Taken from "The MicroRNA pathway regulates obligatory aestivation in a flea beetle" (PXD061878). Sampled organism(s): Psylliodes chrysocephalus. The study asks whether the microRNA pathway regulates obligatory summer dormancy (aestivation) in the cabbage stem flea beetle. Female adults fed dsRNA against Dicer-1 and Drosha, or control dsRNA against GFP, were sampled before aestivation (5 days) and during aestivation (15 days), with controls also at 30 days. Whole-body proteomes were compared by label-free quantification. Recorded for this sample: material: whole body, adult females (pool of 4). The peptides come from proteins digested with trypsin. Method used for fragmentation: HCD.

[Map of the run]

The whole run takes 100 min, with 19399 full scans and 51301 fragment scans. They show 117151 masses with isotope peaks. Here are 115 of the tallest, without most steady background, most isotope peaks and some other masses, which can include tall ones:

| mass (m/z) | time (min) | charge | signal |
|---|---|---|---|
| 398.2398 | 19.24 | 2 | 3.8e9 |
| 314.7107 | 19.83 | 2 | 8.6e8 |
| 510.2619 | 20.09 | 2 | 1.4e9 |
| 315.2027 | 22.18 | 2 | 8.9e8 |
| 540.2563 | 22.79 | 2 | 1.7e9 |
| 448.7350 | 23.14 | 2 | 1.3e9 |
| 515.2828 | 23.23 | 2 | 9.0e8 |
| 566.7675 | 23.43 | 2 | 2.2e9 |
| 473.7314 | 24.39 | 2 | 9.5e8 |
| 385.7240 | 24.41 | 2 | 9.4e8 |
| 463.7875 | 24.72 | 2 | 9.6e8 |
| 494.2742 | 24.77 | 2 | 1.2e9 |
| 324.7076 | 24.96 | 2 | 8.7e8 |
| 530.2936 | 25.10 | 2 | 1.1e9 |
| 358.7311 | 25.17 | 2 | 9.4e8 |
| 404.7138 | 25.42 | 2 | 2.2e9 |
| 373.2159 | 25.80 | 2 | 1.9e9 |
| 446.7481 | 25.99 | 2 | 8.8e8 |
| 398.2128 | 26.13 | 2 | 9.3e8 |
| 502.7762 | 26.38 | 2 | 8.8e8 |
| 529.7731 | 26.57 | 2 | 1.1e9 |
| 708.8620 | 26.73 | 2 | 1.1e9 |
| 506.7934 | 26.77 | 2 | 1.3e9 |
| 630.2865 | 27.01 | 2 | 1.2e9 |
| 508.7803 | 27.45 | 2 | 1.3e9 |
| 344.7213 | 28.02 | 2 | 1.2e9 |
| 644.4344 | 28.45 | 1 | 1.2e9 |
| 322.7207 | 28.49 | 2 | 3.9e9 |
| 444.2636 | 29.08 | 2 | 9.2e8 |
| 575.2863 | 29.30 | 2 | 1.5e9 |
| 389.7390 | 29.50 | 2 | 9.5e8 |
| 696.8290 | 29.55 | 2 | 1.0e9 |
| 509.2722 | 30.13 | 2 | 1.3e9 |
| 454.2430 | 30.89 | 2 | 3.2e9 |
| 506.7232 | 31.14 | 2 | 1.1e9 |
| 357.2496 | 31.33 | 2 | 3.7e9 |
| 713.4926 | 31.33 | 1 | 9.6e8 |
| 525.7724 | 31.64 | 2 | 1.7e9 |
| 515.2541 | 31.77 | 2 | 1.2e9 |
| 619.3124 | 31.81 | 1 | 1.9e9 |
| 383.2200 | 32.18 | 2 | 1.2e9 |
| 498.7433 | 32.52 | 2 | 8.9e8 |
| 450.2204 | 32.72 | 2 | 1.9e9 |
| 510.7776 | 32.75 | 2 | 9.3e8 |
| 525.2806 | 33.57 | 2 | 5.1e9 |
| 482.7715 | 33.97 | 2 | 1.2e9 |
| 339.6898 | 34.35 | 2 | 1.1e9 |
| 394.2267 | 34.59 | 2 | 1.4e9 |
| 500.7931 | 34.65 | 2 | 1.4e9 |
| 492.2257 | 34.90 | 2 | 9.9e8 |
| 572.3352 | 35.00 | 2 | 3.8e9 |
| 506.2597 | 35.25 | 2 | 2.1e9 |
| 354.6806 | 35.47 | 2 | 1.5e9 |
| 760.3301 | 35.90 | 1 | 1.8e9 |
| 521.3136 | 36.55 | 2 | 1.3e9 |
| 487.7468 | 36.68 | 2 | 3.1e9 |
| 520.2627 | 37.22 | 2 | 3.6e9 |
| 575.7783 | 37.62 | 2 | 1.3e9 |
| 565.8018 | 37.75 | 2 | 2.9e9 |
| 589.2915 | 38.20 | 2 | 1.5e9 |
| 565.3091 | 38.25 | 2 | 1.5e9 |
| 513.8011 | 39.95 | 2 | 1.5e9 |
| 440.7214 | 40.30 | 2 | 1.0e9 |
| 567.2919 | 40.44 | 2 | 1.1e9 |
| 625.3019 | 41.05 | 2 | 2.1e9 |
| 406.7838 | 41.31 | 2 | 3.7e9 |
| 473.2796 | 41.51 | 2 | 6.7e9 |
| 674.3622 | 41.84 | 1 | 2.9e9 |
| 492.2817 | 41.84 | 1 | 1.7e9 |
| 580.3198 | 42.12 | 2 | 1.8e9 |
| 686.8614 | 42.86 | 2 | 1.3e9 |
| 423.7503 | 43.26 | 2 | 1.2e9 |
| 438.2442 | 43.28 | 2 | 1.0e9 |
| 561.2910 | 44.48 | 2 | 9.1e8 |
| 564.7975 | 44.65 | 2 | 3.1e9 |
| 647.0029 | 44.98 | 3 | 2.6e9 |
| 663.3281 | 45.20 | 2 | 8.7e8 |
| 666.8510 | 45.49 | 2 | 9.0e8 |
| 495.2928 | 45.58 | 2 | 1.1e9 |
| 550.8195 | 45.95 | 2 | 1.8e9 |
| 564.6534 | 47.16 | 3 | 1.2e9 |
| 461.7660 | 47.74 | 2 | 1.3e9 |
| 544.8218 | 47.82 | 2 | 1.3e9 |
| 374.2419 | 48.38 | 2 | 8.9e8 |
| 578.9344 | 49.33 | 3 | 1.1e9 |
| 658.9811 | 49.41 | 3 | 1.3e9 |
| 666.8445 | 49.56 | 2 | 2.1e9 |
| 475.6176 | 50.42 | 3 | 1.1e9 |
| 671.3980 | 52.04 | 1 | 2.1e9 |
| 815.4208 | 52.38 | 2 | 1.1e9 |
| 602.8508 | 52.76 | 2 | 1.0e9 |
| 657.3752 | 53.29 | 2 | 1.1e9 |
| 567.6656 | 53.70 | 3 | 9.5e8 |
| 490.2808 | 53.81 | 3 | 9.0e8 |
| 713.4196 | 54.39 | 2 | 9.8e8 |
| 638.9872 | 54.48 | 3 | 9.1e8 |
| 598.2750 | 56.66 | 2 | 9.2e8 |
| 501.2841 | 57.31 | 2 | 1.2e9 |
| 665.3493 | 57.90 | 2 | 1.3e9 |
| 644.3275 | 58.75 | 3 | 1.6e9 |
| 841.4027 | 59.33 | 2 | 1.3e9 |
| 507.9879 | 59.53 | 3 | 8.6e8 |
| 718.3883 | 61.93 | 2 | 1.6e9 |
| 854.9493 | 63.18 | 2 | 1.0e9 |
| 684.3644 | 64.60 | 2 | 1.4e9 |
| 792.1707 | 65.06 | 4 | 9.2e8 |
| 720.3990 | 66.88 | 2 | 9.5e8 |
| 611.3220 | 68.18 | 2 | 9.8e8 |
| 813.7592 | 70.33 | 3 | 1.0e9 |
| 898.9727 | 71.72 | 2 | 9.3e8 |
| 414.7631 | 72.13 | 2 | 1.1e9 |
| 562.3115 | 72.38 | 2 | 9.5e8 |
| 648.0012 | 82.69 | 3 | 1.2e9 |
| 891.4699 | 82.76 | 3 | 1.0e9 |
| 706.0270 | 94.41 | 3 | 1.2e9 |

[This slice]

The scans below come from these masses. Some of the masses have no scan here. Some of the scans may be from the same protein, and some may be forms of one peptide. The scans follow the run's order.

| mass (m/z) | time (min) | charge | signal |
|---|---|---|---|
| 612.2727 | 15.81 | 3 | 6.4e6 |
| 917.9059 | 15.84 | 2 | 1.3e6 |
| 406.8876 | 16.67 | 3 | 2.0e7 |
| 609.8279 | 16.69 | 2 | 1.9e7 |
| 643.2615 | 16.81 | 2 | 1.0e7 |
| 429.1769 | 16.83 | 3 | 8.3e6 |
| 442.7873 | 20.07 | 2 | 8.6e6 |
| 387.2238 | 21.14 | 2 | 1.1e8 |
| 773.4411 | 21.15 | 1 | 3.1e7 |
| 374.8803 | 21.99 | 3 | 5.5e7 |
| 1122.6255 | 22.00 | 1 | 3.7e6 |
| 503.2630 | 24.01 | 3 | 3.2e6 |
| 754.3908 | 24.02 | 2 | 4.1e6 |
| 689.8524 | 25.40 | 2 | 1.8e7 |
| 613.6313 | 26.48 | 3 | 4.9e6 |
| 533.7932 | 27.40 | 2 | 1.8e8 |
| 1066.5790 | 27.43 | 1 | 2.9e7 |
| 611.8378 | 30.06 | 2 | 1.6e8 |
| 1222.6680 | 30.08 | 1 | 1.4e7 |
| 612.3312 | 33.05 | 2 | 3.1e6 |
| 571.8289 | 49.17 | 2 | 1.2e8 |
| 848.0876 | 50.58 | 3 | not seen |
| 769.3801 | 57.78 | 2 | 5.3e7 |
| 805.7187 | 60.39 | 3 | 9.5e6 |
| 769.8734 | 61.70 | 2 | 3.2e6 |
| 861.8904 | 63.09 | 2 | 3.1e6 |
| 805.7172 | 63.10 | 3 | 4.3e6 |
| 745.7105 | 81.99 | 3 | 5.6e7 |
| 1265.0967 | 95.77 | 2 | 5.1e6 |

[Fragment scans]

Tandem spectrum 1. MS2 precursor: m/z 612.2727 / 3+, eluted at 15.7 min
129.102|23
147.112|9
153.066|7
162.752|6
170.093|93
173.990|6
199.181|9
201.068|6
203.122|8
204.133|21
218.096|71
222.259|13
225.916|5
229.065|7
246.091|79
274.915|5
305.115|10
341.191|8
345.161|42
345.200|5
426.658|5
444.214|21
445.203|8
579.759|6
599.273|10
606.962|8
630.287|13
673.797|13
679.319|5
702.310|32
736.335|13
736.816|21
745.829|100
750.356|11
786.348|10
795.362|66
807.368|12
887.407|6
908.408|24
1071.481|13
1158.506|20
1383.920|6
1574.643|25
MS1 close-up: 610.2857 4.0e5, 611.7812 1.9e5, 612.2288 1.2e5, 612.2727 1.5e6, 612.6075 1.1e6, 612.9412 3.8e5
Possible identities:
1. NMVSGSTSYTAHEEHGK (0.99)
From: Apolipophorin (PSYICH_LOCUS3168, A0A9P0CET2)
Fragment annotation: 147.11 y1, 204.13 y2, 341.19 y3, 599.27 y5, 736.34 y6, 807.37 y7, 908.41 y8, 1071.48 y9, 1158.51 y10, 579.76 y10^2+, 630.29 y11^2+, 673.80 y12^2+, 702.31 y13^2+, 745.83 y14^2+, 795.36 y15^2+, 246.09 b2, 345.16 b3, 129.10 y1-H2O, 736.82 y14-H2O^2+, 786.35 y15-H2O^2+, 229.07 b2-NH3, 218.10 a2

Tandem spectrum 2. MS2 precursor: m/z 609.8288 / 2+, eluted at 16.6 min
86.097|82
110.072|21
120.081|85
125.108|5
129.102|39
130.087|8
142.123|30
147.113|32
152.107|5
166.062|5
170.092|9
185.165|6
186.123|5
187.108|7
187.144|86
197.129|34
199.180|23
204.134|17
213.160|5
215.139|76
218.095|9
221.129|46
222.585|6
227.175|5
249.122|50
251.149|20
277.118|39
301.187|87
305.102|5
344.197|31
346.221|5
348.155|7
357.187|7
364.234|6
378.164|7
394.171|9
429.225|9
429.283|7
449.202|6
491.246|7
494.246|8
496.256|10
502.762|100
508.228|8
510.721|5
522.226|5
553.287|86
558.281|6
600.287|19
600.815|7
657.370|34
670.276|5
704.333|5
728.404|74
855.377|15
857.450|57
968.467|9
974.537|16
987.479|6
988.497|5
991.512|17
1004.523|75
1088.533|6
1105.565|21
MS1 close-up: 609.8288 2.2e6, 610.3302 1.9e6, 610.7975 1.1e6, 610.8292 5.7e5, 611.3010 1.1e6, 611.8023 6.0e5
Possible identities:
1. ITFEANNKPGK (0.99)
From: Apolipophorin (PSYICH_LOCUS3168, A0A9P0CET2)
Fragment annotation: 147.11 y1, 204.13 y2, 301.19 y3, 429.28 y4, 657.37 y6, 728.40 y7, 857.45 y8, 429.23 y8^2+, 1004.52 y9, 502.76 y9^2+, 1105.57 y10, 553.29 y10^2+, 215.14 b2, 491.25 b4, 129.10 y1-H2O, 130.09 y1-NH3, 186.12 y2-H2O, 187.11 y2-NH3, 987.48 y9-NH3, 494.25 y9-NH3^2+, 1088.53 y10-NH3, 197.13 b2-H2O, 344.20 b3-H2O, 187.14 a2, 600.82 precursor-H2O^2+, 221.13 internal TF-CO, 249.12 internal TF, 277.12 internal FE, 348.16 internal FEA, 357.19 internal NNK, 378.16 internal TFE, 449.20 internal TFEA, 86.10 L/I immonium, 120.08 F immonium

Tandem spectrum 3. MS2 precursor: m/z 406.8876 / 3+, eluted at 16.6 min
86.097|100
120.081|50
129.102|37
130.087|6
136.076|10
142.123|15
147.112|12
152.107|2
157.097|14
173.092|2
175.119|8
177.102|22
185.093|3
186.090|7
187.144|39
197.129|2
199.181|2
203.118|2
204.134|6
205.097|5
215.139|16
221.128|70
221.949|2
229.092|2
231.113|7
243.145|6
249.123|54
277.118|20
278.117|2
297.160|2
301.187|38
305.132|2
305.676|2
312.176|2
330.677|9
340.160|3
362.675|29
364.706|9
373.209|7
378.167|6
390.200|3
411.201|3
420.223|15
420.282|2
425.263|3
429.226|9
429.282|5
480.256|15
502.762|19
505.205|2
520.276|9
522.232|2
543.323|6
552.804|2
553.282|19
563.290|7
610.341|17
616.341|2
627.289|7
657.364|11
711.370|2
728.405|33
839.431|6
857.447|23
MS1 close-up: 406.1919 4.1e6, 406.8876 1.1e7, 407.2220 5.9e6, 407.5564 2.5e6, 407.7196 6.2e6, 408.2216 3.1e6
Same neutral mass as scan 2, in a different charge state and at about the same time. Recurring here: that scan's y3, y4, y6, y7, y8, y8^2+, y9^2+ and y10^2+.
Possible identities:
1. ITFEANNKPGK (0.99)
From: Apolipophorin (PSYICH_LOCUS3168, A0A9P0CET2)
Fragment annotation: 147.11 y1, 204.13 y2, 301.19 y3, 429.28 y4, 543.32 y5, 657.36 y6, 728.41 y7, 364.71 y7^2+, 857.45 y8, 429.23 y8^2+, 502.76 y9^2+, 553.28 y10^2+, 215.14 b2, 129.10 y1-H2O, 130.09 y1-NH3, 839.43 y8-H2O, 420.22 y8-H2O^2+, 197.13 b2-H2O, 187.14 a2, 221.13 internal TF-CO, 229.09 internal NN, 231.11 internal TF-H2O, 243.15 internal NK, 249.12 internal TF, 277.12 internal FE, 378.17 internal TFE, 86.10 L/I immonium, 120.08 F immonium

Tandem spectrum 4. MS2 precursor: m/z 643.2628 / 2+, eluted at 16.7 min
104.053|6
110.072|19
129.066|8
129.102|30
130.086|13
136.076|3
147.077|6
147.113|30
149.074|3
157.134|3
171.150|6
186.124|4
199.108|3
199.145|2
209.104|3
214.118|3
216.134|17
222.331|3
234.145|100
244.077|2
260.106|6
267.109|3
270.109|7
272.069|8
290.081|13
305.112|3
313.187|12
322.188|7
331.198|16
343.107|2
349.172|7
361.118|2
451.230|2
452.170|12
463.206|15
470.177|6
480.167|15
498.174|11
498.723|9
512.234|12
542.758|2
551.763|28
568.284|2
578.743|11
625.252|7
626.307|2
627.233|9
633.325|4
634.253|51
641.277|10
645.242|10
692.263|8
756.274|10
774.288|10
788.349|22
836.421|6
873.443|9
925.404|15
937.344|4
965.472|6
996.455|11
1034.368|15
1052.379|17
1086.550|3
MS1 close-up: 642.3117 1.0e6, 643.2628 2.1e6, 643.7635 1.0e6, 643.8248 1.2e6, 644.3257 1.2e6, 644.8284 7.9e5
Possible identities:
1. EC[Carbamidomethyl]AHFEYDSK (0.99)
From: Apolipophorin (PSYICH_LOCUS3168, A0A9P0CET2)
Fragment annotation: 147.11 y1, 234.15 y2, 349.17 y3, 512.23 y4, 641.28 y5, 788.35 y6, 925.40 y7, 463.21 y7^2+, 498.72 y8^2+, 578.74 y9^2+, 290.08 b2, 361.12 b3, 498.17 b4, 645.24 b5, 774.29 b6, 937.34 b7, 1052.38 b8, 129.10 y1-H2O, 130.09 y1-NH3, 216.13 y2-H2O, 272.07 b2-H2O, 343.11 b3-H2O, 480.17 b4-H2O, 627.23 b5-H2O, 756.27 b6-H2O, 1034.37 b8-H2O, 634.25 precursor-H2O^2+, 209.10 internal AH, 110.07 H immonium, 136.08 Y immonium

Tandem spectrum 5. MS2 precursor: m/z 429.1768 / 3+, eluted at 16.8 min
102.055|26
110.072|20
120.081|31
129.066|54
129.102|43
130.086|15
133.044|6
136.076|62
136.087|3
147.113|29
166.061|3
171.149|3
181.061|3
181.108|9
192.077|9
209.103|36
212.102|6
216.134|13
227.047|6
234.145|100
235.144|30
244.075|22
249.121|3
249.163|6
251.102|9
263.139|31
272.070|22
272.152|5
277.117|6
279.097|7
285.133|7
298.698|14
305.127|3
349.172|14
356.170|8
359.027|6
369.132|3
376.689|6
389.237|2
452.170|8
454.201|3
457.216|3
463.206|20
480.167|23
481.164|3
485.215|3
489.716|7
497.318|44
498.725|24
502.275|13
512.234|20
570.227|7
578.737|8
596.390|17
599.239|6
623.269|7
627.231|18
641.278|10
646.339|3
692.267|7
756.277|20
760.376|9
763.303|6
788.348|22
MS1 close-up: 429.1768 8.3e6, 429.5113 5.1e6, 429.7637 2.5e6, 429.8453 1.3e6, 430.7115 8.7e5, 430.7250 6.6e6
The same neutral mass as scan 4, in a different charge state and at about the same time. The peaks in common include that scan's y2, y3, y4, y5, y6, y7^2+, y8^2+ and y9^2+.
Possible identities:
1. EC[Carbamidomethyl]AHFEYDSK (0.99)
From: Apolipophorin (PSYICH_LOCUS3168, A0A9P0CET2)
Fragment annotation: 147.11 y1, 234.15 y2, 349.17 y3, 512.23 y4, 641.28 y5, 788.35 y6, 463.21 y7^2+, 498.73 y8^2+, 578.74 y9^2+, 129.10 y1-H2O, 130.09 y1-NH3, 216.13 y2-H2O, 623.27 y5-H2O, 454.20 y7-H2O^2+, 489.72 y8-H2O^2+, 570.23 y9-NH3^2+, 272.07 b2-H2O, 480.17 b4-H2O, 627.23 b5-H2O, 756.28 b6-H2O, 102.06 a1, 181.11 internal AH-CO, 209.10 internal AH, 251.10 internal YD-CO, 277.12 internal FE, 279.10 internal YD, 285.13 internal HF, 356.17 internal AHF, 369.13 internal C[Carbamidomethyl]AH, 485.22 internal AHFE, 110.07 H immonium, 120.08 F immonium, 133.04 C(cam) immonium, 136.08 Y immonium

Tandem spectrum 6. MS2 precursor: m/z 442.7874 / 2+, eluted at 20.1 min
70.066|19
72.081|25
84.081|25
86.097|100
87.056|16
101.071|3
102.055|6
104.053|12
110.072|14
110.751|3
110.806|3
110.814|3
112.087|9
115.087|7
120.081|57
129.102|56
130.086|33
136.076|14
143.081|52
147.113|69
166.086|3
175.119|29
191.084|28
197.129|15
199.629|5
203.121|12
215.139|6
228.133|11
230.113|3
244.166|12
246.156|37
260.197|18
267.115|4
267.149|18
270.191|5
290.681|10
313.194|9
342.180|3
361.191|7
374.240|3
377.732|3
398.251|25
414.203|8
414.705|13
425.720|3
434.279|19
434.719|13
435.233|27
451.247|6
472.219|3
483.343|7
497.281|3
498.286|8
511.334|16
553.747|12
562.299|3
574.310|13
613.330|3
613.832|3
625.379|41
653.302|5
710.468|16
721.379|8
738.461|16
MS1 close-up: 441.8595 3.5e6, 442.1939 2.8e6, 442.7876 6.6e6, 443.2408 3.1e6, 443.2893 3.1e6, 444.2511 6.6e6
Possible identities:
1. RIQINIK (0.95)
From: Apolipophorin (PSYICH_LOCUS3168, A0A9P0CET2)
Fragment annotation: 147.11 y1, 260.20 y2, 374.24 y3, 244.17 y4^2+, 270.19 b2, 398.25 b3, 511.33 b4, 625.38 b5, 313.19 b5^2+, 738.46 b6, 129.10 y1-H2O, 130.09 y1-NH3, 483.34 a4, 710.47 a6, 434.28 precursor-NH3^2+, 84.08 K-NH3 immonium, 86.10 L/I immonium, 87.06 N immonium, 101.07 Q immonium, 112.09 R-NH3 immonium

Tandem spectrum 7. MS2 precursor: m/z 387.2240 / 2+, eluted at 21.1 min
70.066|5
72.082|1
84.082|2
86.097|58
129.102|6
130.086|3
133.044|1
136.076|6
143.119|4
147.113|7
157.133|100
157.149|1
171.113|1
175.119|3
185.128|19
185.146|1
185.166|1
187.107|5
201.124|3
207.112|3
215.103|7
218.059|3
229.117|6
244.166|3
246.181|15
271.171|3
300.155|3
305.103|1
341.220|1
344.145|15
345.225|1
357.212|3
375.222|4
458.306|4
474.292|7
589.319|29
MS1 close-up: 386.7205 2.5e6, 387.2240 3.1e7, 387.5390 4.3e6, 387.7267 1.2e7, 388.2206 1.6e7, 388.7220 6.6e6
Possible identities:
1. AIDVEVK (0.99)
From: Apolipophorin (PSYICH_LOCUS3168, A0A9P0CET2)
Fragment annotation: 147.11 y1, 246.18 y2, 375.22 y3, 474.29 y4, 589.32 y5, 185.13 b2, 300.16 b3, 129.10 y1-H2O, 130.09 y1-NH3, 357.21 y3-H2O, 157.13 a2, 187.11 internal DV-CO, 201.12 internal ID-CO, 215.10 internal DV, 229.12 internal ID, 344.15 internal DVE, 72.08 V immonium, 84.08 K-NH3 immonium, 86.10 L/I immonium

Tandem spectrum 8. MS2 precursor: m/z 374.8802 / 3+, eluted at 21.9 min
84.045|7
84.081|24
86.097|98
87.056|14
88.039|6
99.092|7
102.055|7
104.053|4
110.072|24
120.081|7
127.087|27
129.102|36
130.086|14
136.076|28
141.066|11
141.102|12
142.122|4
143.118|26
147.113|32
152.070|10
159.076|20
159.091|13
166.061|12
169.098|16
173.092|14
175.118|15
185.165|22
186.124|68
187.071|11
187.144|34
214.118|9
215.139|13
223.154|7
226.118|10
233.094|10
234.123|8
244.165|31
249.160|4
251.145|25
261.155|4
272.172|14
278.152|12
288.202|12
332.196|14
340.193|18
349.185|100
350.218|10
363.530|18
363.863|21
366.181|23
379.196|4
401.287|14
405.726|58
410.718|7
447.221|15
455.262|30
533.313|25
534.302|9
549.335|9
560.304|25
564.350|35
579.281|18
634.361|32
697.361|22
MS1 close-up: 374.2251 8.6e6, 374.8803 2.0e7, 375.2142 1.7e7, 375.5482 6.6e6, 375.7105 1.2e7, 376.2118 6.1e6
Possible identities:
1. NVVIHLDANK (0.99)
From: Apolipophorin (PSYICH_LOCUS3168, A0A9P0CET2)
Fragment annotation: 147.11 y1, 261.16 y2, 332.20 y3, 447.22 y4, 560.30 y5, 697.36 y6, 349.19 y6^2+, 405.73 y7^2+, 455.26 y8^2+, 214.12 b2, 129.10 y1-H2O, 130.09 y1-NH3, 87.06 a1, 186.12 a2, 159.08 internal DA-CO, 187.07 internal DA, 350.22 internal VIH, 84.08 K-NH3 immonium, 86.10 L/I immonium, 88.04 D immonium, 110.07 H immonium

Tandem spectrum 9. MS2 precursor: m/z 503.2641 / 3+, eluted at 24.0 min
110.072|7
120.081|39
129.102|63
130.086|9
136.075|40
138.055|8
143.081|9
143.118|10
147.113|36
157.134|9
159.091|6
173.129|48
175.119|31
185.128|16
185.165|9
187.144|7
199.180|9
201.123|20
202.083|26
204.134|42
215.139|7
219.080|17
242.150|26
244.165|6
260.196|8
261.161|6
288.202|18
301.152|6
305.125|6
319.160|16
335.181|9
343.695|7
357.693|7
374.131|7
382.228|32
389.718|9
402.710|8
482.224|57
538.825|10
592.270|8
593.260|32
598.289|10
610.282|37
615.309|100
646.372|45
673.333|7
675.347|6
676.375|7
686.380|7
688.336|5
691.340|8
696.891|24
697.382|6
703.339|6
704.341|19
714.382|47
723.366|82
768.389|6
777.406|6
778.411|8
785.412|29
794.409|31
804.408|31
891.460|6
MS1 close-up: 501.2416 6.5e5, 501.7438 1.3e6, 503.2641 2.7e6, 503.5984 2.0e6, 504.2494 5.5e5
Possible identities:
1. KISN[Deamidated]GNVALQYDGK (0.75)
2. KISNGN[Deamidated]VALQYDGK (0.20)
Positional isomers that this scan does not fully resolve.
From: Apolipophorin (PSYICH_LOCUS3168, A0A9P0CET2)
Fragment annotation for the leading candidate: 147.11 y1, 204.13 y2, 319.16 y3, 482.22 y4, 610.28 y5, 723.37 y6, 794.41 y7, 615.31 b6, 714.38 b7, 357.69 b7^2+, 785.41 b8, 129.10 y1-H2O, 130.09 y1-NH3, 301.15 y3-H2O, 592.27 y5-H2O, 593.26 y5-NH3, 598.29 b6-NH3, 768.39 b8-NH3, 686.38 a7, 157.13 internal AL-CO, 173.13 internal IS-CO, 185.13 internal AL, 201.12 internal IS, 242.15 internal LQ, 374.13 internal SN[Deamidated]GN, 136.08 Y immonium

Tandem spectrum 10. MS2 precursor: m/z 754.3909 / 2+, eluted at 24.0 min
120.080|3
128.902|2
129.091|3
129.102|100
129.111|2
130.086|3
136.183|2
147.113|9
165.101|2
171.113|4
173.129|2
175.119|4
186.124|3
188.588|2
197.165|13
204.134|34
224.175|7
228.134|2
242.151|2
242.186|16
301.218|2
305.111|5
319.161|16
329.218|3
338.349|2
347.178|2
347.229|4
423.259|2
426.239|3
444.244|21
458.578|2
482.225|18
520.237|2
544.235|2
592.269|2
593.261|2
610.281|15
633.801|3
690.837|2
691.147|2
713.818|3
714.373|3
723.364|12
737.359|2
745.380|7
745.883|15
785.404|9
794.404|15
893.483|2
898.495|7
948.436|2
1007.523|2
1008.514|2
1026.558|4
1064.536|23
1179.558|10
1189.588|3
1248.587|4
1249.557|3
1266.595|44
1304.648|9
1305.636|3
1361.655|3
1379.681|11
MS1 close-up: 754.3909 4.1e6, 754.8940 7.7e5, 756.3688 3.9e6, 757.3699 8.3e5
Possible identities:
1. KISN[Deamidated]GNVALQYDGK (0.99)
From: Apolipophorin (PSYICH_LOCUS3168, A0A9P0CET2)
Fragment annotation: 147.11 y1, 204.13 y2, 319.16 y3, 482.23 y4, 610.28 y5, 723.36 y6, 794.40 y7, 893.48 y8, 1007.52 y9, 1064.54 y10, 1179.56 y11, 1266.60 y12, 633.80 y12^2+, 1379.68 y13, 242.19 b2, 329.22 b3, 444.24 b4, 714.37 b7, 785.40 b8, 898.50 b9, 1026.56 b10, 1304.65 b12, 1361.66 b13, 129.10 y1-H2O, 130.09 y1-NH3, 186.12 y2-H2O, 592.27 y5-H2O, 593.26 y5-NH3, 1248.59 y12-H2O, 1249.56 y12-NH3, 224.18 b2-H2O, 426.24 b4-H2O, 745.38 precursor-H2O^2+, 745.88 precursor-NH3^2+, 171.11 internal VA, 242.15 internal LQ, 520.24 internal LQYD

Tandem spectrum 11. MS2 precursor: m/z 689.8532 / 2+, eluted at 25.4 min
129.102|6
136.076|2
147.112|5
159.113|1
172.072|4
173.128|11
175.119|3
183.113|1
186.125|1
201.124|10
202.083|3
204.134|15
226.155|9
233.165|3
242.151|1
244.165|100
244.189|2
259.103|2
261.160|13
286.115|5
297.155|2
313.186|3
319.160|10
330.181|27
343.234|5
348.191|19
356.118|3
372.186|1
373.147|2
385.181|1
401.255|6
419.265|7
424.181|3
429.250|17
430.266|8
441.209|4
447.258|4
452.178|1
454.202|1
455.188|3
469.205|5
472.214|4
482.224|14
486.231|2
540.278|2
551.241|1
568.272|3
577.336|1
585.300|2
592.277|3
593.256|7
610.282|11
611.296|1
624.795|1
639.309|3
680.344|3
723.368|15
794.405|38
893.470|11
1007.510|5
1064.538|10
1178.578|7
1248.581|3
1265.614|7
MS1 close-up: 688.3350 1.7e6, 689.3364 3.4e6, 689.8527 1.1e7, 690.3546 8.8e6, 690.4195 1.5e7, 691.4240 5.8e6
Against scan 10, this peptide measures about 129.08 Da lighter. Shared peaks include that scan's y3, y4, y5, y6, y7, y8, y9 and y10. Moved by the same mass: scan 10's b7 to 585.30 (b6 here).
Possible identities:
1. ISNGNVALQYDGK (0.99)
From: Apolipophorin (PSYICH_LOCUS3168, A0A9P0CET2)
Fragment annotation: 147.11 y1, 204.13 y2, 319.16 y3, 482.22 y4, 610.28 y5, 723.37 y6, 794.41 y7, 893.47 y8, 1007.51 y9, 1064.54 y10, 1178.58 y11, 1265.61 y12, 201.12 b2, 372.19 b4, 486.23 b5, 585.30 b6, 129.10 y1-H2O, 186.13 y2-H2O, 592.28 y5-H2O, 593.26 y5-NH3, 1248.58 y12-NH3, 624.80 y12-NH3^2+, 183.11 b2-H2O, 297.16 b3-H2O, 469.21 b5-NH3, 568.27 b6-NH3, 639.31 b7-NH3, 173.13 a2, 172.07 internal NG, 202.08 internal SN, 242.15 internal LQ, 259.10 internal SNG, 286.12 internal NGN, 313.19 internal ALQ, 373.15 internal SNGN, 385.18 internal NGNV, 136.08 Y immonium

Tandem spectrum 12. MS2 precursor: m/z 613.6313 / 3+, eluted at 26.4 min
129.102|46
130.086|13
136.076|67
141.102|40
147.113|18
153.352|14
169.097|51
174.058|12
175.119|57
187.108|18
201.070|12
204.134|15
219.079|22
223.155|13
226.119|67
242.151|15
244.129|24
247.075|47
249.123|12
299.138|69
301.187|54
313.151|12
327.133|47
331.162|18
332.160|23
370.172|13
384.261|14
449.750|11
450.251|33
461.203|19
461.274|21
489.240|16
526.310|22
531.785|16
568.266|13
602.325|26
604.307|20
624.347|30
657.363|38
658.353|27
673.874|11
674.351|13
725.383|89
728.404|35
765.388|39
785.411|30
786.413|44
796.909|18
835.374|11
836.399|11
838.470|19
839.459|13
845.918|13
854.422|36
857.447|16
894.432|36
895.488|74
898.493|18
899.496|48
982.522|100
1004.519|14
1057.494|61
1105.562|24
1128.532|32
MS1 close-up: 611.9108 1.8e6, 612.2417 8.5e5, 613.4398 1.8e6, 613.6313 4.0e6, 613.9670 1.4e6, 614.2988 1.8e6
Compared with scan 2, the neutral mass is about 620.23 Da heavier. Shared peaks include scan 2's y1, y2, y3, y6, y7, y8, y9 and y10. Shifted by that mass: scan 2's b2 to 835.37 (b7 here).
Possible identities:
1. MDMDKITFEANNKPGK (0.99)
From: Apolipophorin (PSYICH_LOCUS3168, A0A9P0CET2)
Fragment annotation: 147.11 y1, 204.13 y2, 301.19 y3, 657.36 y6, 728.40 y7, 857.45 y8, 1004.52 y9, 1105.56 y10, 673.87 y12^2+, 796.91 y14^2+, 854.42 y15^2+, 247.08 b2, 835.37 b7, 129.10 y1-H2O, 130.09 y1-NH3, 187.11 y2-NH3, 219.08 a2

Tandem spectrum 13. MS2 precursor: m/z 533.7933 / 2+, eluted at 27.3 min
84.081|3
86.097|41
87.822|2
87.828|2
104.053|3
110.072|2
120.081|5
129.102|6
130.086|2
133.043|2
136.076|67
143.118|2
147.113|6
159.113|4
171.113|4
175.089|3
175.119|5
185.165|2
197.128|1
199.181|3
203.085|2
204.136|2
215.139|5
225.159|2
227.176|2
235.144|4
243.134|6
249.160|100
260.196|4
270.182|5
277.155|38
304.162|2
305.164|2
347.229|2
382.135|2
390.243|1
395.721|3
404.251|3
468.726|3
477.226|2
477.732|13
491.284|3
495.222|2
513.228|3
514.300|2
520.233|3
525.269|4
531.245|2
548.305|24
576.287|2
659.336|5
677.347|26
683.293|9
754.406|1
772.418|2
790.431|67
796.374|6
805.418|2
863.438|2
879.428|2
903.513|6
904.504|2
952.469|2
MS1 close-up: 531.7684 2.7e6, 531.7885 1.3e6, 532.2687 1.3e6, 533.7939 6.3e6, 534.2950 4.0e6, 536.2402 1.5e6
Possible identities:
1. YIIEGSGSLK (0.99)
From: Apolipophorin (PSYICH_LOCUS3168, A0A9P0CET2)
Fragment annotation: 147.11 y1, 260.20 y2, 347.23 y3, 404.25 y4, 491.28 y5, 548.31 y6, 677.35 y7, 790.43 y8, 395.72 y8^2+, 903.51 y9, 277.16 b2, 390.24 b3, 129.10 y1-H2O, 130.09 y1-NH3, 659.34 y7-H2O, 772.42 y8-H2O, 249.16 a2, 199.18 internal II-CO, 215.14 internal IE-CO, 227.18 internal II, 243.13 internal IE, 84.08 K-NH3 immonium, 86.10 L/I immonium, 136.08 Y immonium
Probable co-eluting peptide: LGVIYC[Carbamidomethyl]ANR (2+, m/z 533.28): 171.11 b2, 175.12 y1, 270.18 b3, 520.23 y4, 683.29 y5, 796.37 y6, 952.47 y8

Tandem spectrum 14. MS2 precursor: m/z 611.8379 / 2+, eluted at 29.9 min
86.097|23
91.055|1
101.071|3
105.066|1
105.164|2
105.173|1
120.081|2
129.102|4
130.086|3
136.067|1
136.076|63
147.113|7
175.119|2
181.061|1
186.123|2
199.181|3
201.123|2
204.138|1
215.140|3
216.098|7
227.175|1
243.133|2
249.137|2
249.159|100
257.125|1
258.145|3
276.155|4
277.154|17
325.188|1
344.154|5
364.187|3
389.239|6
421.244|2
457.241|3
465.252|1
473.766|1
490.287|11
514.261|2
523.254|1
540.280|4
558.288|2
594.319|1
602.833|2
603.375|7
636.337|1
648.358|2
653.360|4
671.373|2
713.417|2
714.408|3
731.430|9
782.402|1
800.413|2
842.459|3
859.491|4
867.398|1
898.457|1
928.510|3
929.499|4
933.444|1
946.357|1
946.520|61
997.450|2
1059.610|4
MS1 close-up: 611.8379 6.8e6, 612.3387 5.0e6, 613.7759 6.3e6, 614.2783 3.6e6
Possible identities:
1. YISQQLTLEK (0.99)
From: Apolipophorin (PSYICH_LOCUS3168, A0A9P0CET2)
Fragment annotation: 147.11 y1, 276.16 y2, 389.24 y3, 490.29 y4, 603.38 y5, 731.43 y6, 859.49 y7, 946.52 y8, 473.77 y8^2+, 1059.61 y9, 277.15 b2, 364.19 b3, 129.10 y1-H2O, 130.09 y1-NH3, 258.15 y2-H2O, 713.42 y6-H2O, 714.41 y6-NH3, 842.46 y7-NH3, 421.24 y7-H2O^2+, 928.51 y8-H2O, 465.25 y8-NH3^2+, 249.16 a2, 602.83 precursor-H2O^2+, 201.12 internal IS, 215.14 internal LT, 216.10 internal SQ, 243.13 internal LE, 257.13 internal QQ, 344.15 internal SQQ, 457.24 internal ISQQ, 86.10 L/I immonium, 101.07 Q immonium, 136.08 Y immonium

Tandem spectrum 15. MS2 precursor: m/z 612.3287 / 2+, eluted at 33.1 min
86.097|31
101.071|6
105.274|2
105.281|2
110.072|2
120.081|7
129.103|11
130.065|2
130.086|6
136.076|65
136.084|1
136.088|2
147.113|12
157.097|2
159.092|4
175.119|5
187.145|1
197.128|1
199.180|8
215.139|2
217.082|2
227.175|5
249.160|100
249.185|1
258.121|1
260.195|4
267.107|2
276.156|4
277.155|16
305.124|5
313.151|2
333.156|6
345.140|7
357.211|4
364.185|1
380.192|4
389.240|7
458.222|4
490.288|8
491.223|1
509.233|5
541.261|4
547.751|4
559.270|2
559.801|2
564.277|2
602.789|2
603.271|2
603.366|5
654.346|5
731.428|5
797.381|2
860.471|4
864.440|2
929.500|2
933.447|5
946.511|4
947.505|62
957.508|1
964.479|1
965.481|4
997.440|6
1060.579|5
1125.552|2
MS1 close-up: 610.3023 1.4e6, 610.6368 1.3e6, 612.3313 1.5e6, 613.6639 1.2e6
Relative to scan 14, this peptide measures about 0.98 Da heavier. The peaks in common include that scan's b2, b3, y1, y2, y3, y4, y5 and y6. Moved by the same mass: scan 14's y7 to 860.47, y8 to 947.51, y9 to 1060.58.
Possible identities:
1. YISQ[Deamidated]QLTLEK (0.98)
From: Apolipophorin (PSYICH_LOCUS3168, A0A9P0CET2)
Fragment annotation: 147.11 y1, 276.16 y2, 389.24 y3, 490.29 y4, 603.37 y5, 731.43 y6, 860.47 y7, 947.51 y8, 1060.58 y9, 277.16 b2, 364.19 b3, 129.10 y1-H2O, 130.09 y1-NH3, 357.21 y6-H2O^2+, 929.50 y8-H2O, 603.27 b5-H2O, 249.16 a2, 187.15 internal LT-CO, 197.13 internal LT-H2O, 215.14 internal LT, 217.08 internal SQ[Deamidated], 345.14 internal SQ[Deamidated]Q, 458.22 internal ISQ[Deamidated]Q, 86.10 L/I immonium, 101.07 Q immonium, 136.08 Y immonium

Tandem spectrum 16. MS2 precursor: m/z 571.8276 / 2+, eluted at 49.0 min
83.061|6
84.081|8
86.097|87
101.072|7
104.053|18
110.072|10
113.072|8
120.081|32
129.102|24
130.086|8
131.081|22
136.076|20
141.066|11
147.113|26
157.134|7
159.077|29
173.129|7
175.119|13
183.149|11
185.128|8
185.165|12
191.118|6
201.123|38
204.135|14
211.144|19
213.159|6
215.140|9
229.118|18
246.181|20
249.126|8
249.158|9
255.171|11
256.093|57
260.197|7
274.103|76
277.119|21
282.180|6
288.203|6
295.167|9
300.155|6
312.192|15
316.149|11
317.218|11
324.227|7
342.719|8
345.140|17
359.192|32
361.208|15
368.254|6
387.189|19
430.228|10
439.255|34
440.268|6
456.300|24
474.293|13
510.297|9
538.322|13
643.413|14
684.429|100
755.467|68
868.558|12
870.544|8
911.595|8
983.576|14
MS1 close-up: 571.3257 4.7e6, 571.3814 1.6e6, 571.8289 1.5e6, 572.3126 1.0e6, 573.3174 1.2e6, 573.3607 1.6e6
Possible identities:
1. ASDIAPLLDVK picked at isotope +1 (0.99)
From: Apolipophorin (PSYICH_LOCUS3168, A0A9P0CET2)
Fragment annotation: 147.11 y1, 246.18 y2, 361.21 y3, 474.29 y4, 684.43 y6, 342.72 y6^2+, 755.47 y7, 868.56 y8, 983.58 y9, 159.08 b2, 274.10 b3, 387.19 b4, 129.10 y1-H2O, 130.09 y1-NH3, 141.07 b2-H2O, 256.09 b3-H2O, 131.08 a2, 359.19 a4, 157.13 internal IA-CO, 183.15 internal PL-CO, 185.13 internal IA, 201.12 internal DI-CO, 211.14 internal PL, 229.12 internal DI, 282.18 internal IAP, 300.16 internal DIA, 316.15 internal SDI, 324.23 internal PLL, 439.26 internal PLLD, 538.32 internal PLLDV, 84.08 K-NH3 immonium, 86.10 L/I immonium

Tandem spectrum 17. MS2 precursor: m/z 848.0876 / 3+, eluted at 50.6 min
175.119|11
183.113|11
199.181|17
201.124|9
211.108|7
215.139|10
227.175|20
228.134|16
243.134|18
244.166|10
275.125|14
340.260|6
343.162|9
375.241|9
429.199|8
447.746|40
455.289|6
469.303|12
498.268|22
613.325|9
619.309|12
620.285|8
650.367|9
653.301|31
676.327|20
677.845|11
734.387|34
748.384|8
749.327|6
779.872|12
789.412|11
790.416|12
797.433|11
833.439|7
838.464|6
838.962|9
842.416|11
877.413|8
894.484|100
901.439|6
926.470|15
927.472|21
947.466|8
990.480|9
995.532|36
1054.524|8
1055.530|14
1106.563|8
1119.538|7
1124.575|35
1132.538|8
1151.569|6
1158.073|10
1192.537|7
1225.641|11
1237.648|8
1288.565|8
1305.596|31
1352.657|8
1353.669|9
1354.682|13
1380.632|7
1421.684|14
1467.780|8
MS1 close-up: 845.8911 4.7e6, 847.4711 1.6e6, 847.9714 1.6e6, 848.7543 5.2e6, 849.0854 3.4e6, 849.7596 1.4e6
Possible identities:
1. LNDNEYKLEADIETPFNNFKK (0.99)
From: Apolipophorin (PSYICH_LOCUS3168, A0A9P0CET2)
Fragment annotation: 650.37 y5, 797.43 y6, 894.48 y7, 447.75 y7^2+, 995.53 y8, 498.27 y8^2+, 1124.58 y9, 1237.65 y10, 833.44 y14^2+, 1158.07 y19^2+, 228.13 b2, 343.16 b3, 877.41 b7, 990.48 b8, 1119.54 b9, 1305.60 b11, 653.30 b11^2+, 1106.56 y9-H2O, 211.11 b2-NH3, 1288.57 b11-NH3, 842.42 precursor-NH3^3+, 215.14 internal LE-CO, 243.13 internal LE, 429.20 internal LEAD, 620.29 internal PFNNF, 748.38 internal PFNNFK

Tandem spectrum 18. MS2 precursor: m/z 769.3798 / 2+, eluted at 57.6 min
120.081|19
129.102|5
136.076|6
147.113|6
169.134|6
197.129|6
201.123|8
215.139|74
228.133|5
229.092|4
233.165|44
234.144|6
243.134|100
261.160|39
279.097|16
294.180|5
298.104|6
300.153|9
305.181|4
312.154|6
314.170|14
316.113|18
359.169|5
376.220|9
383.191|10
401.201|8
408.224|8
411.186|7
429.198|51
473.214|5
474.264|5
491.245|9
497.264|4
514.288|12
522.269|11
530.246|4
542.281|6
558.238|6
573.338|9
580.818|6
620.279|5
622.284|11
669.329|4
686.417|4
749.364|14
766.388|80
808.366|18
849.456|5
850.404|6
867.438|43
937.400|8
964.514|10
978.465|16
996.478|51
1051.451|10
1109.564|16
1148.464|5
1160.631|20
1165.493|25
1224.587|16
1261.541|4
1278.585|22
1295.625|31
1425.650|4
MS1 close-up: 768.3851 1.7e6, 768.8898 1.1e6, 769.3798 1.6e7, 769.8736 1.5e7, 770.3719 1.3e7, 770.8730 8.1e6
Possible identities:
1. LEADIETPFNNFK (0.99)
From: Apolipophorin (PSYICH_LOCUS3168, A0A9P0CET2)
Fragment annotation: 147.11 y1, 294.18 y2, 408.22 y3, 522.27 y4, 669.33 y5, 766.39 y6, 867.44 y7, 996.48 y8, 1109.56 y9, 1224.59 y10, 1295.63 y11, 243.13 b2, 314.17 b3, 429.20 b4, 542.28 b5, 129.10 y1-H2O, 749.36 y6-NH3, 850.40 y7-NH3, 978.47 y8-H2O, 411.19 b4-H2O, 215.14 a2, 401.20 a4, 514.29 a5, 229.09 internal NN, 298.10 internal EAD-H2O, 300.15 internal ADI, 316.11 internal EAD, 359.17 internal PFN, 473.21 internal PFNN, 620.28 internal PFNNF, 120.08 F immonium

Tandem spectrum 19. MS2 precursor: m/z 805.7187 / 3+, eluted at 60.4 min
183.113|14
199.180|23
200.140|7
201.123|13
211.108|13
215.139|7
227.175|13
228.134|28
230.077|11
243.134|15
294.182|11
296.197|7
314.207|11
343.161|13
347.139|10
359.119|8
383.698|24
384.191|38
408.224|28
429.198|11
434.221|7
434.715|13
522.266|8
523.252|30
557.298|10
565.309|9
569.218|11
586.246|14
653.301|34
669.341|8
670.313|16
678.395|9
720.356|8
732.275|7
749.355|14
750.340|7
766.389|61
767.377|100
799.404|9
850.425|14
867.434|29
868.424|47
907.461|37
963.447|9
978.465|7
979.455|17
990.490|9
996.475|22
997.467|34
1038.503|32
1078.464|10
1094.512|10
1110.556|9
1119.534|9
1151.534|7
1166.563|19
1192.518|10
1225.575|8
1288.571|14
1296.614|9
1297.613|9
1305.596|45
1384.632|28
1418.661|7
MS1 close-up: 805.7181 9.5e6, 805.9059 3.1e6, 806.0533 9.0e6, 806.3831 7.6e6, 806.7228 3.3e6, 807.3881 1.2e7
Compared with scan 17, this peptide measures about 127.11 Da lighter. Recurring here: scan 17's b2, b3, b8, b9, b11 and b11^2+. Shifted by that mass, divided by the ion's charge: scan 17's y5 to 523.25 (y4 here), y6 to 670.31 (y5 here), y7 to 767.38 (y6 here), y7^2+ to 384.19 (y6^2+ here), y8 to 868.42 (y7 here).
Possible identities:
1. LNDNEYKLEADIETPFN[Deamidated]NFK (0.90)
From: Apolipophorin (PSYICH_LOCUS3168, A0A9P0CET2)
Fragment annotation: 294.18 y2, 408.22 y3, 523.25 y4, 670.31 y5, 767.38 y6, 384.19 y6^2+, 868.42 y7, 434.72 y7^2+, 997.47 y8, 1110.56 y9, 1225.58 y10, 1296.61 y11, 1094.51 y18^2+, 1151.53 y19^2+, 228.13 b2, 343.16 b3, 586.25 b5, 990.49 b8, 1119.53 b9, 1305.60 b11, 653.30 b11^2+, 750.34 y6-NH3, 979.46 y8-H2O, 211.11 b2-NH3, 569.22 b5-NH3, 1288.57 b11-NH3, 200.14 a2, 215.14 internal LE-CO, 230.08 internal ND, 243.13 internal LE, 359.12 internal DNE, 429.20 internal LEAD, 1297.61 y11 iso1

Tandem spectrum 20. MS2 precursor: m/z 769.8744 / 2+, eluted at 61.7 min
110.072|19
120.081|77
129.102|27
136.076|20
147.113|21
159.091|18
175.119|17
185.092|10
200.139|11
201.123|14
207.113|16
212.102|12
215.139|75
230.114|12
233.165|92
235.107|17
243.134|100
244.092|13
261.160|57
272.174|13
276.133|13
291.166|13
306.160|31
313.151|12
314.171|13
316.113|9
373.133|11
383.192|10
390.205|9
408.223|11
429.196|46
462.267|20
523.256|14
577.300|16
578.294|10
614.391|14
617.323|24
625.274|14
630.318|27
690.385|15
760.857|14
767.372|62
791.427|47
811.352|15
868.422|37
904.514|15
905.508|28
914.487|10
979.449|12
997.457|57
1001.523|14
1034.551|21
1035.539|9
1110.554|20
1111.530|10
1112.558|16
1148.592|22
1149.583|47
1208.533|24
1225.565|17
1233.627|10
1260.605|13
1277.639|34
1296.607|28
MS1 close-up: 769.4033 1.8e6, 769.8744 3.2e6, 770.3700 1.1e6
Against scan 18, this peptide measures about 0.99 Da heavier. The peaks in common include that scan's b2, b3, b4, y1 and y3. Moved by the same mass: that scan's y4 to 523.26, y6 to 767.37, y7 to 868.42, y8 to 997.46, y9 to 1110.55.
Possible identities:
1. LEADIETPFN[Deamidated]NFK (0.98)
From: Apolipophorin (PSYICH_LOCUS3168, A0A9P0CET2)
Fragment annotation: 147.11 y1, 408.22 y3, 523.26 y4, 767.37 y6, 868.42 y7, 997.46 y8, 1110.55 y9, 1225.57 y10, 1296.61 y11, 243.13 b2, 314.17 b3, 429.20 b4, 129.10 y1-H2O, 979.45 y8-H2O, 1208.53 y10-NH3, 215.14 a2, 760.86 precursor-H2O^2+, 316.11 internal EAD, 120.08 F immonium

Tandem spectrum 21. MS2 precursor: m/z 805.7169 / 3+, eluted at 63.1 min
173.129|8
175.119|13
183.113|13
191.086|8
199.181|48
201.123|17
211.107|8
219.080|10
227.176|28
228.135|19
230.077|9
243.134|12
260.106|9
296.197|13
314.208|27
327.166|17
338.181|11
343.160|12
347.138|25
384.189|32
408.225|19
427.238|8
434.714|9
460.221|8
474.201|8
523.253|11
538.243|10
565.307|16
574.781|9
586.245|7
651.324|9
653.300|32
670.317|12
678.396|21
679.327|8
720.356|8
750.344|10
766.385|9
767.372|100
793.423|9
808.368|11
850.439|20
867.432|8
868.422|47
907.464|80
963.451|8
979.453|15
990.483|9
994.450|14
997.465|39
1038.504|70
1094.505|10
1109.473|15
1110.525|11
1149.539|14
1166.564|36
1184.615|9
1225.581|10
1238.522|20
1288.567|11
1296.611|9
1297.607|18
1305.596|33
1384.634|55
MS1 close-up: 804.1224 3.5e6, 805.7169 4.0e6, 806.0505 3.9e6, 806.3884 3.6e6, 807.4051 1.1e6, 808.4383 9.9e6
Same precursor as scan 19, but 3 min later. The peaks in common include scan 19's y6, y6^2+, y7, y7^2+, y8, y10, y11 and y18^2+.
Possible identities:
1. LNDNEYKLEADIETPFN[Deamidated]NFK (0.98)
From: Apolipophorin (PSYICH_LOCUS3168, A0A9P0CET2)
Fragment annotation: 408.23 y3, 523.25 y4, 670.32 y5, 767.37 y6, 384.19 y6^2+, 868.42 y7, 434.71 y7^2+, 997.47 y8, 1225.58 y10, 1296.61 y11, 1094.51 y18^2+, 228.14 b2, 343.16 b3, 586.25 b5, 990.48 b8, 1305.60 b11, 653.30 b11^2+, 750.34 y6-NH3, 979.45 y8-H2O, 211.11 b2-NH3, 1288.57 b11-NH3, 474.20 internal PFN[Deamidated]N

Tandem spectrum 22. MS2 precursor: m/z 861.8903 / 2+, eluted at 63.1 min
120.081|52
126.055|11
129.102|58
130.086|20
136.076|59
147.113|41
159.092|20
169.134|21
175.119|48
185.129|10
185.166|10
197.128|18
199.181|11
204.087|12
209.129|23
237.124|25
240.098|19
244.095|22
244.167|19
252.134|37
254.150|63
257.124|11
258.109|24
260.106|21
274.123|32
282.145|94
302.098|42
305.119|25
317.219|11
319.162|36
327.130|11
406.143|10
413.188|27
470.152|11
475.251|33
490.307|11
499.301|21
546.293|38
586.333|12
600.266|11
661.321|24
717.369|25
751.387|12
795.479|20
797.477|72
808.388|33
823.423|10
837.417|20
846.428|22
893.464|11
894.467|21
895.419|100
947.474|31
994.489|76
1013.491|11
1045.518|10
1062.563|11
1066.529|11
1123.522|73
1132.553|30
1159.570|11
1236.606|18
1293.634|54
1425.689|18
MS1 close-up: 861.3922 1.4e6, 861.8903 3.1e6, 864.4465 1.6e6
Possible identities:
1. N[Deamidated]GEQGLEVSFDAGVGDK (0.95)
From: Apolipophorin (PSYICH_LOCUS3168, A0A9P0CET2)
Fragment annotation: 147.11 y1, 319.16 y3, 475.25 y5, 546.29 y6, 661.32 y7, 808.39 y8, 895.42 y9, 994.49 y10, 1123.52 y11, 1236.61 y12, 1293.63 y13, 302.10 b3, 600.27 b6, 129.10 y1-H2O, 130.09 y1-NH3, 470.15 b5-NH3, 244.10 internal DAG, 120.08 F immonium

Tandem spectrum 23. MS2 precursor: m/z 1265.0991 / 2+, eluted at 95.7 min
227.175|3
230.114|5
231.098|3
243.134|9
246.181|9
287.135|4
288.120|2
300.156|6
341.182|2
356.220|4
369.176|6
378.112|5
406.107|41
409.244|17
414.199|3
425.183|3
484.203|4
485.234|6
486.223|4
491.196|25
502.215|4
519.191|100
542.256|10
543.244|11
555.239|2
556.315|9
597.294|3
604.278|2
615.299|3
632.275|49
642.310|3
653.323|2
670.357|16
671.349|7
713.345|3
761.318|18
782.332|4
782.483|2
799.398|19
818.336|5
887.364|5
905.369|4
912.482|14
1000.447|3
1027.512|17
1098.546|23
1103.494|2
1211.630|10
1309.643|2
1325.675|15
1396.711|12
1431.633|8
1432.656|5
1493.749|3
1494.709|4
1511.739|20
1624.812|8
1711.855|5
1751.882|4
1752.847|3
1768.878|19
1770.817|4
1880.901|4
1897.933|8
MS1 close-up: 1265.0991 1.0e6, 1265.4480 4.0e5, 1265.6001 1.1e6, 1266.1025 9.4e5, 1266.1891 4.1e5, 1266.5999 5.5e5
Possible identities:
1. C[Pyro-carbamidomethyl]DFLLEGSLDANLADIENFYVK (0.70)
2. none of these (0.30)
From: Apolipophorin (PSYICH_LOCUS3168, A0A9P0CET2), if the peptide is right
Fragment annotation: 246.18 y2, 409.24 y3, 556.32 y4, 670.36 y5, 799.40 y6, 912.48 y7, 1027.51 y8, 1098.55 y9, 1211.63 y10, 1325.68 y11, 1396.71 y12, 1511.74 y13, 1624.81 y14, 1711.86 y15, 1768.88 y16, 1897.93 y17, 406.11 b3, 519.19 b4, 632.28 b5, 761.32 b6, 818.34 b7, 905.37 b8, 653.32 y5-NH3, 1494.71 y13-NH3, 1880.90 y17-NH3, 887.36 b8-H2O, 1000.45 b9-H2O, 378.11 a3, 491.20 a4, 604.28 a5, 227.18 internal LL, 243.13 internal LE, 300.16 internal LEG, 356.22 internal LLE, 414.20 internal LDAN, 425.18 internal NFY

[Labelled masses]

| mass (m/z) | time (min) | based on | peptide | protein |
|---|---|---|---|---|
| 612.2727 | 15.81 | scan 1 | NMVSGSTSYTAHEEHGK | Apolipophorin (A0A9P0CET2) |
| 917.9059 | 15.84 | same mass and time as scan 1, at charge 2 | NMVSGSTSYTAHEEHGK | Apolipophorin (A0A9P0CET2) |
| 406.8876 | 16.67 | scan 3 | ITFEANNKPGK | Apolipophorin (A0A9P0CET2) |
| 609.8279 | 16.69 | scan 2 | ITFEANNKPGK | Apolipophorin (A0A9P0CET2) |
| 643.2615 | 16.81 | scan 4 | EC[Carbamidomethyl]AHFEYDSK | Apolipophorin (A0A9P0CET2) |
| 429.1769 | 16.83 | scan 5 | EC[Carbamidomethyl]AHFEYDSK | Apolipophorin (A0A9P0CET2) |
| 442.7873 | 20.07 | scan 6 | RIQINIK | Apolipophorin (A0A9P0CET2) |
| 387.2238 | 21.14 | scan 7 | AIDVEVK | Apolipophorin (A0A9P0CET2) |
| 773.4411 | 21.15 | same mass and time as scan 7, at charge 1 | AIDVEVK | Apolipophorin (A0A9P0CET2) |
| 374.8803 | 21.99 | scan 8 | NVVIHLDANK | Apolipophorin (A0A9P0CET2) |
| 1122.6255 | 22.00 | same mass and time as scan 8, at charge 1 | NVVIHLDANK | Apolipophorin (A0A9P0CET2) |
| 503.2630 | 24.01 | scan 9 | KISN[Deamidated]GNVALQYDGK (site uncertain) | Apolipophorin (A0A9P0CET2) |
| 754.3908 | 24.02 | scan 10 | KISN[Deamidated]GNVALQYDGK | Apolipophorin (A0A9P0CET2) |
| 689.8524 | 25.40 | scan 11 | ISNGNVALQYDGK | Apolipophorin (A0A9P0CET2) |
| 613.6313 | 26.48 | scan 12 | MDMDKITFEANNKPGK | Apolipophorin (A0A9P0CET2) |
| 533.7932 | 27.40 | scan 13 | YIIEGSGSLK | Apolipophorin (A0A9P0CET2) |
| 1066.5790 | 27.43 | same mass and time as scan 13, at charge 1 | YIIEGSGSLK | Apolipophorin (A0A9P0CET2) |
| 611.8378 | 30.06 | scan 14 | YISQQLTLEK | Apolipophorin (A0A9P0CET2) |
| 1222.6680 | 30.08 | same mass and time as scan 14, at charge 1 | YISQQLTLEK | Apolipophorin (A0A9P0CET2) |
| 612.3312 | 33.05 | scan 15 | YISQ[Deamidated]QLTLEK | Apolipophorin (A0A9P0CET2) |
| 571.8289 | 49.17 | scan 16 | ASDIAPLLDVK picked at isotope +1 | Apolipophorin (A0A9P0CET2) |
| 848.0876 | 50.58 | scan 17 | LNDNEYKLEADIETPFNNFKK | Apolipophorin (A0A9P0CET2) |
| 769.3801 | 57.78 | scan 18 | LEADIETPFNNFK | Apolipophorin (A0A9P0CET2) |
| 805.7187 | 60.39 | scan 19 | LNDNEYKLEADIETPFN[Deamidated]NFK | Apolipophorin (A0A9P0CET2) |
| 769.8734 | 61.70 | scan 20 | LEADIETPFN[Deamidated]NFK | Apolipophorin (A0A9P0CET2) |
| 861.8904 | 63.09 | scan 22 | N[Deamidated]GEQGLEVSFDAGVGDK | Apolipophorin (A0A9P0CET2) |
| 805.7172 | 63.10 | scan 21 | LNDNEYKLEADIETPFN[Deamidated]NFK | Apolipophorin (A0A9P0CET2) |
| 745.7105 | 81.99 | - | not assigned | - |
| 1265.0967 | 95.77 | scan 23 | C[Pyro-carbamidomethyl]DFLLEGSLDANLADIENFYVK (uncertain) | Apolipophorin (A0A9P0CET2), if the peptide is right |

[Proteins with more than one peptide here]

- Scans 1, 2, 3, 4, 5, 6, 7, 8, 9, 10, 11, 12, 13, 14, 15, 16, 17, 18, 19, 20, 21 and 22: 16 peptides of Apolipophorin (PSYICH_LOCUS3168, A0A9P0CET2). These scans cover residues 1783-1796, 1807-1827, 1864-1874, 1882-1891, 1937-1952, 1956-1962, 1967-1993, 2005-2038 and 2056-2065 of its 3356 residues. Scan 23 may belong here too.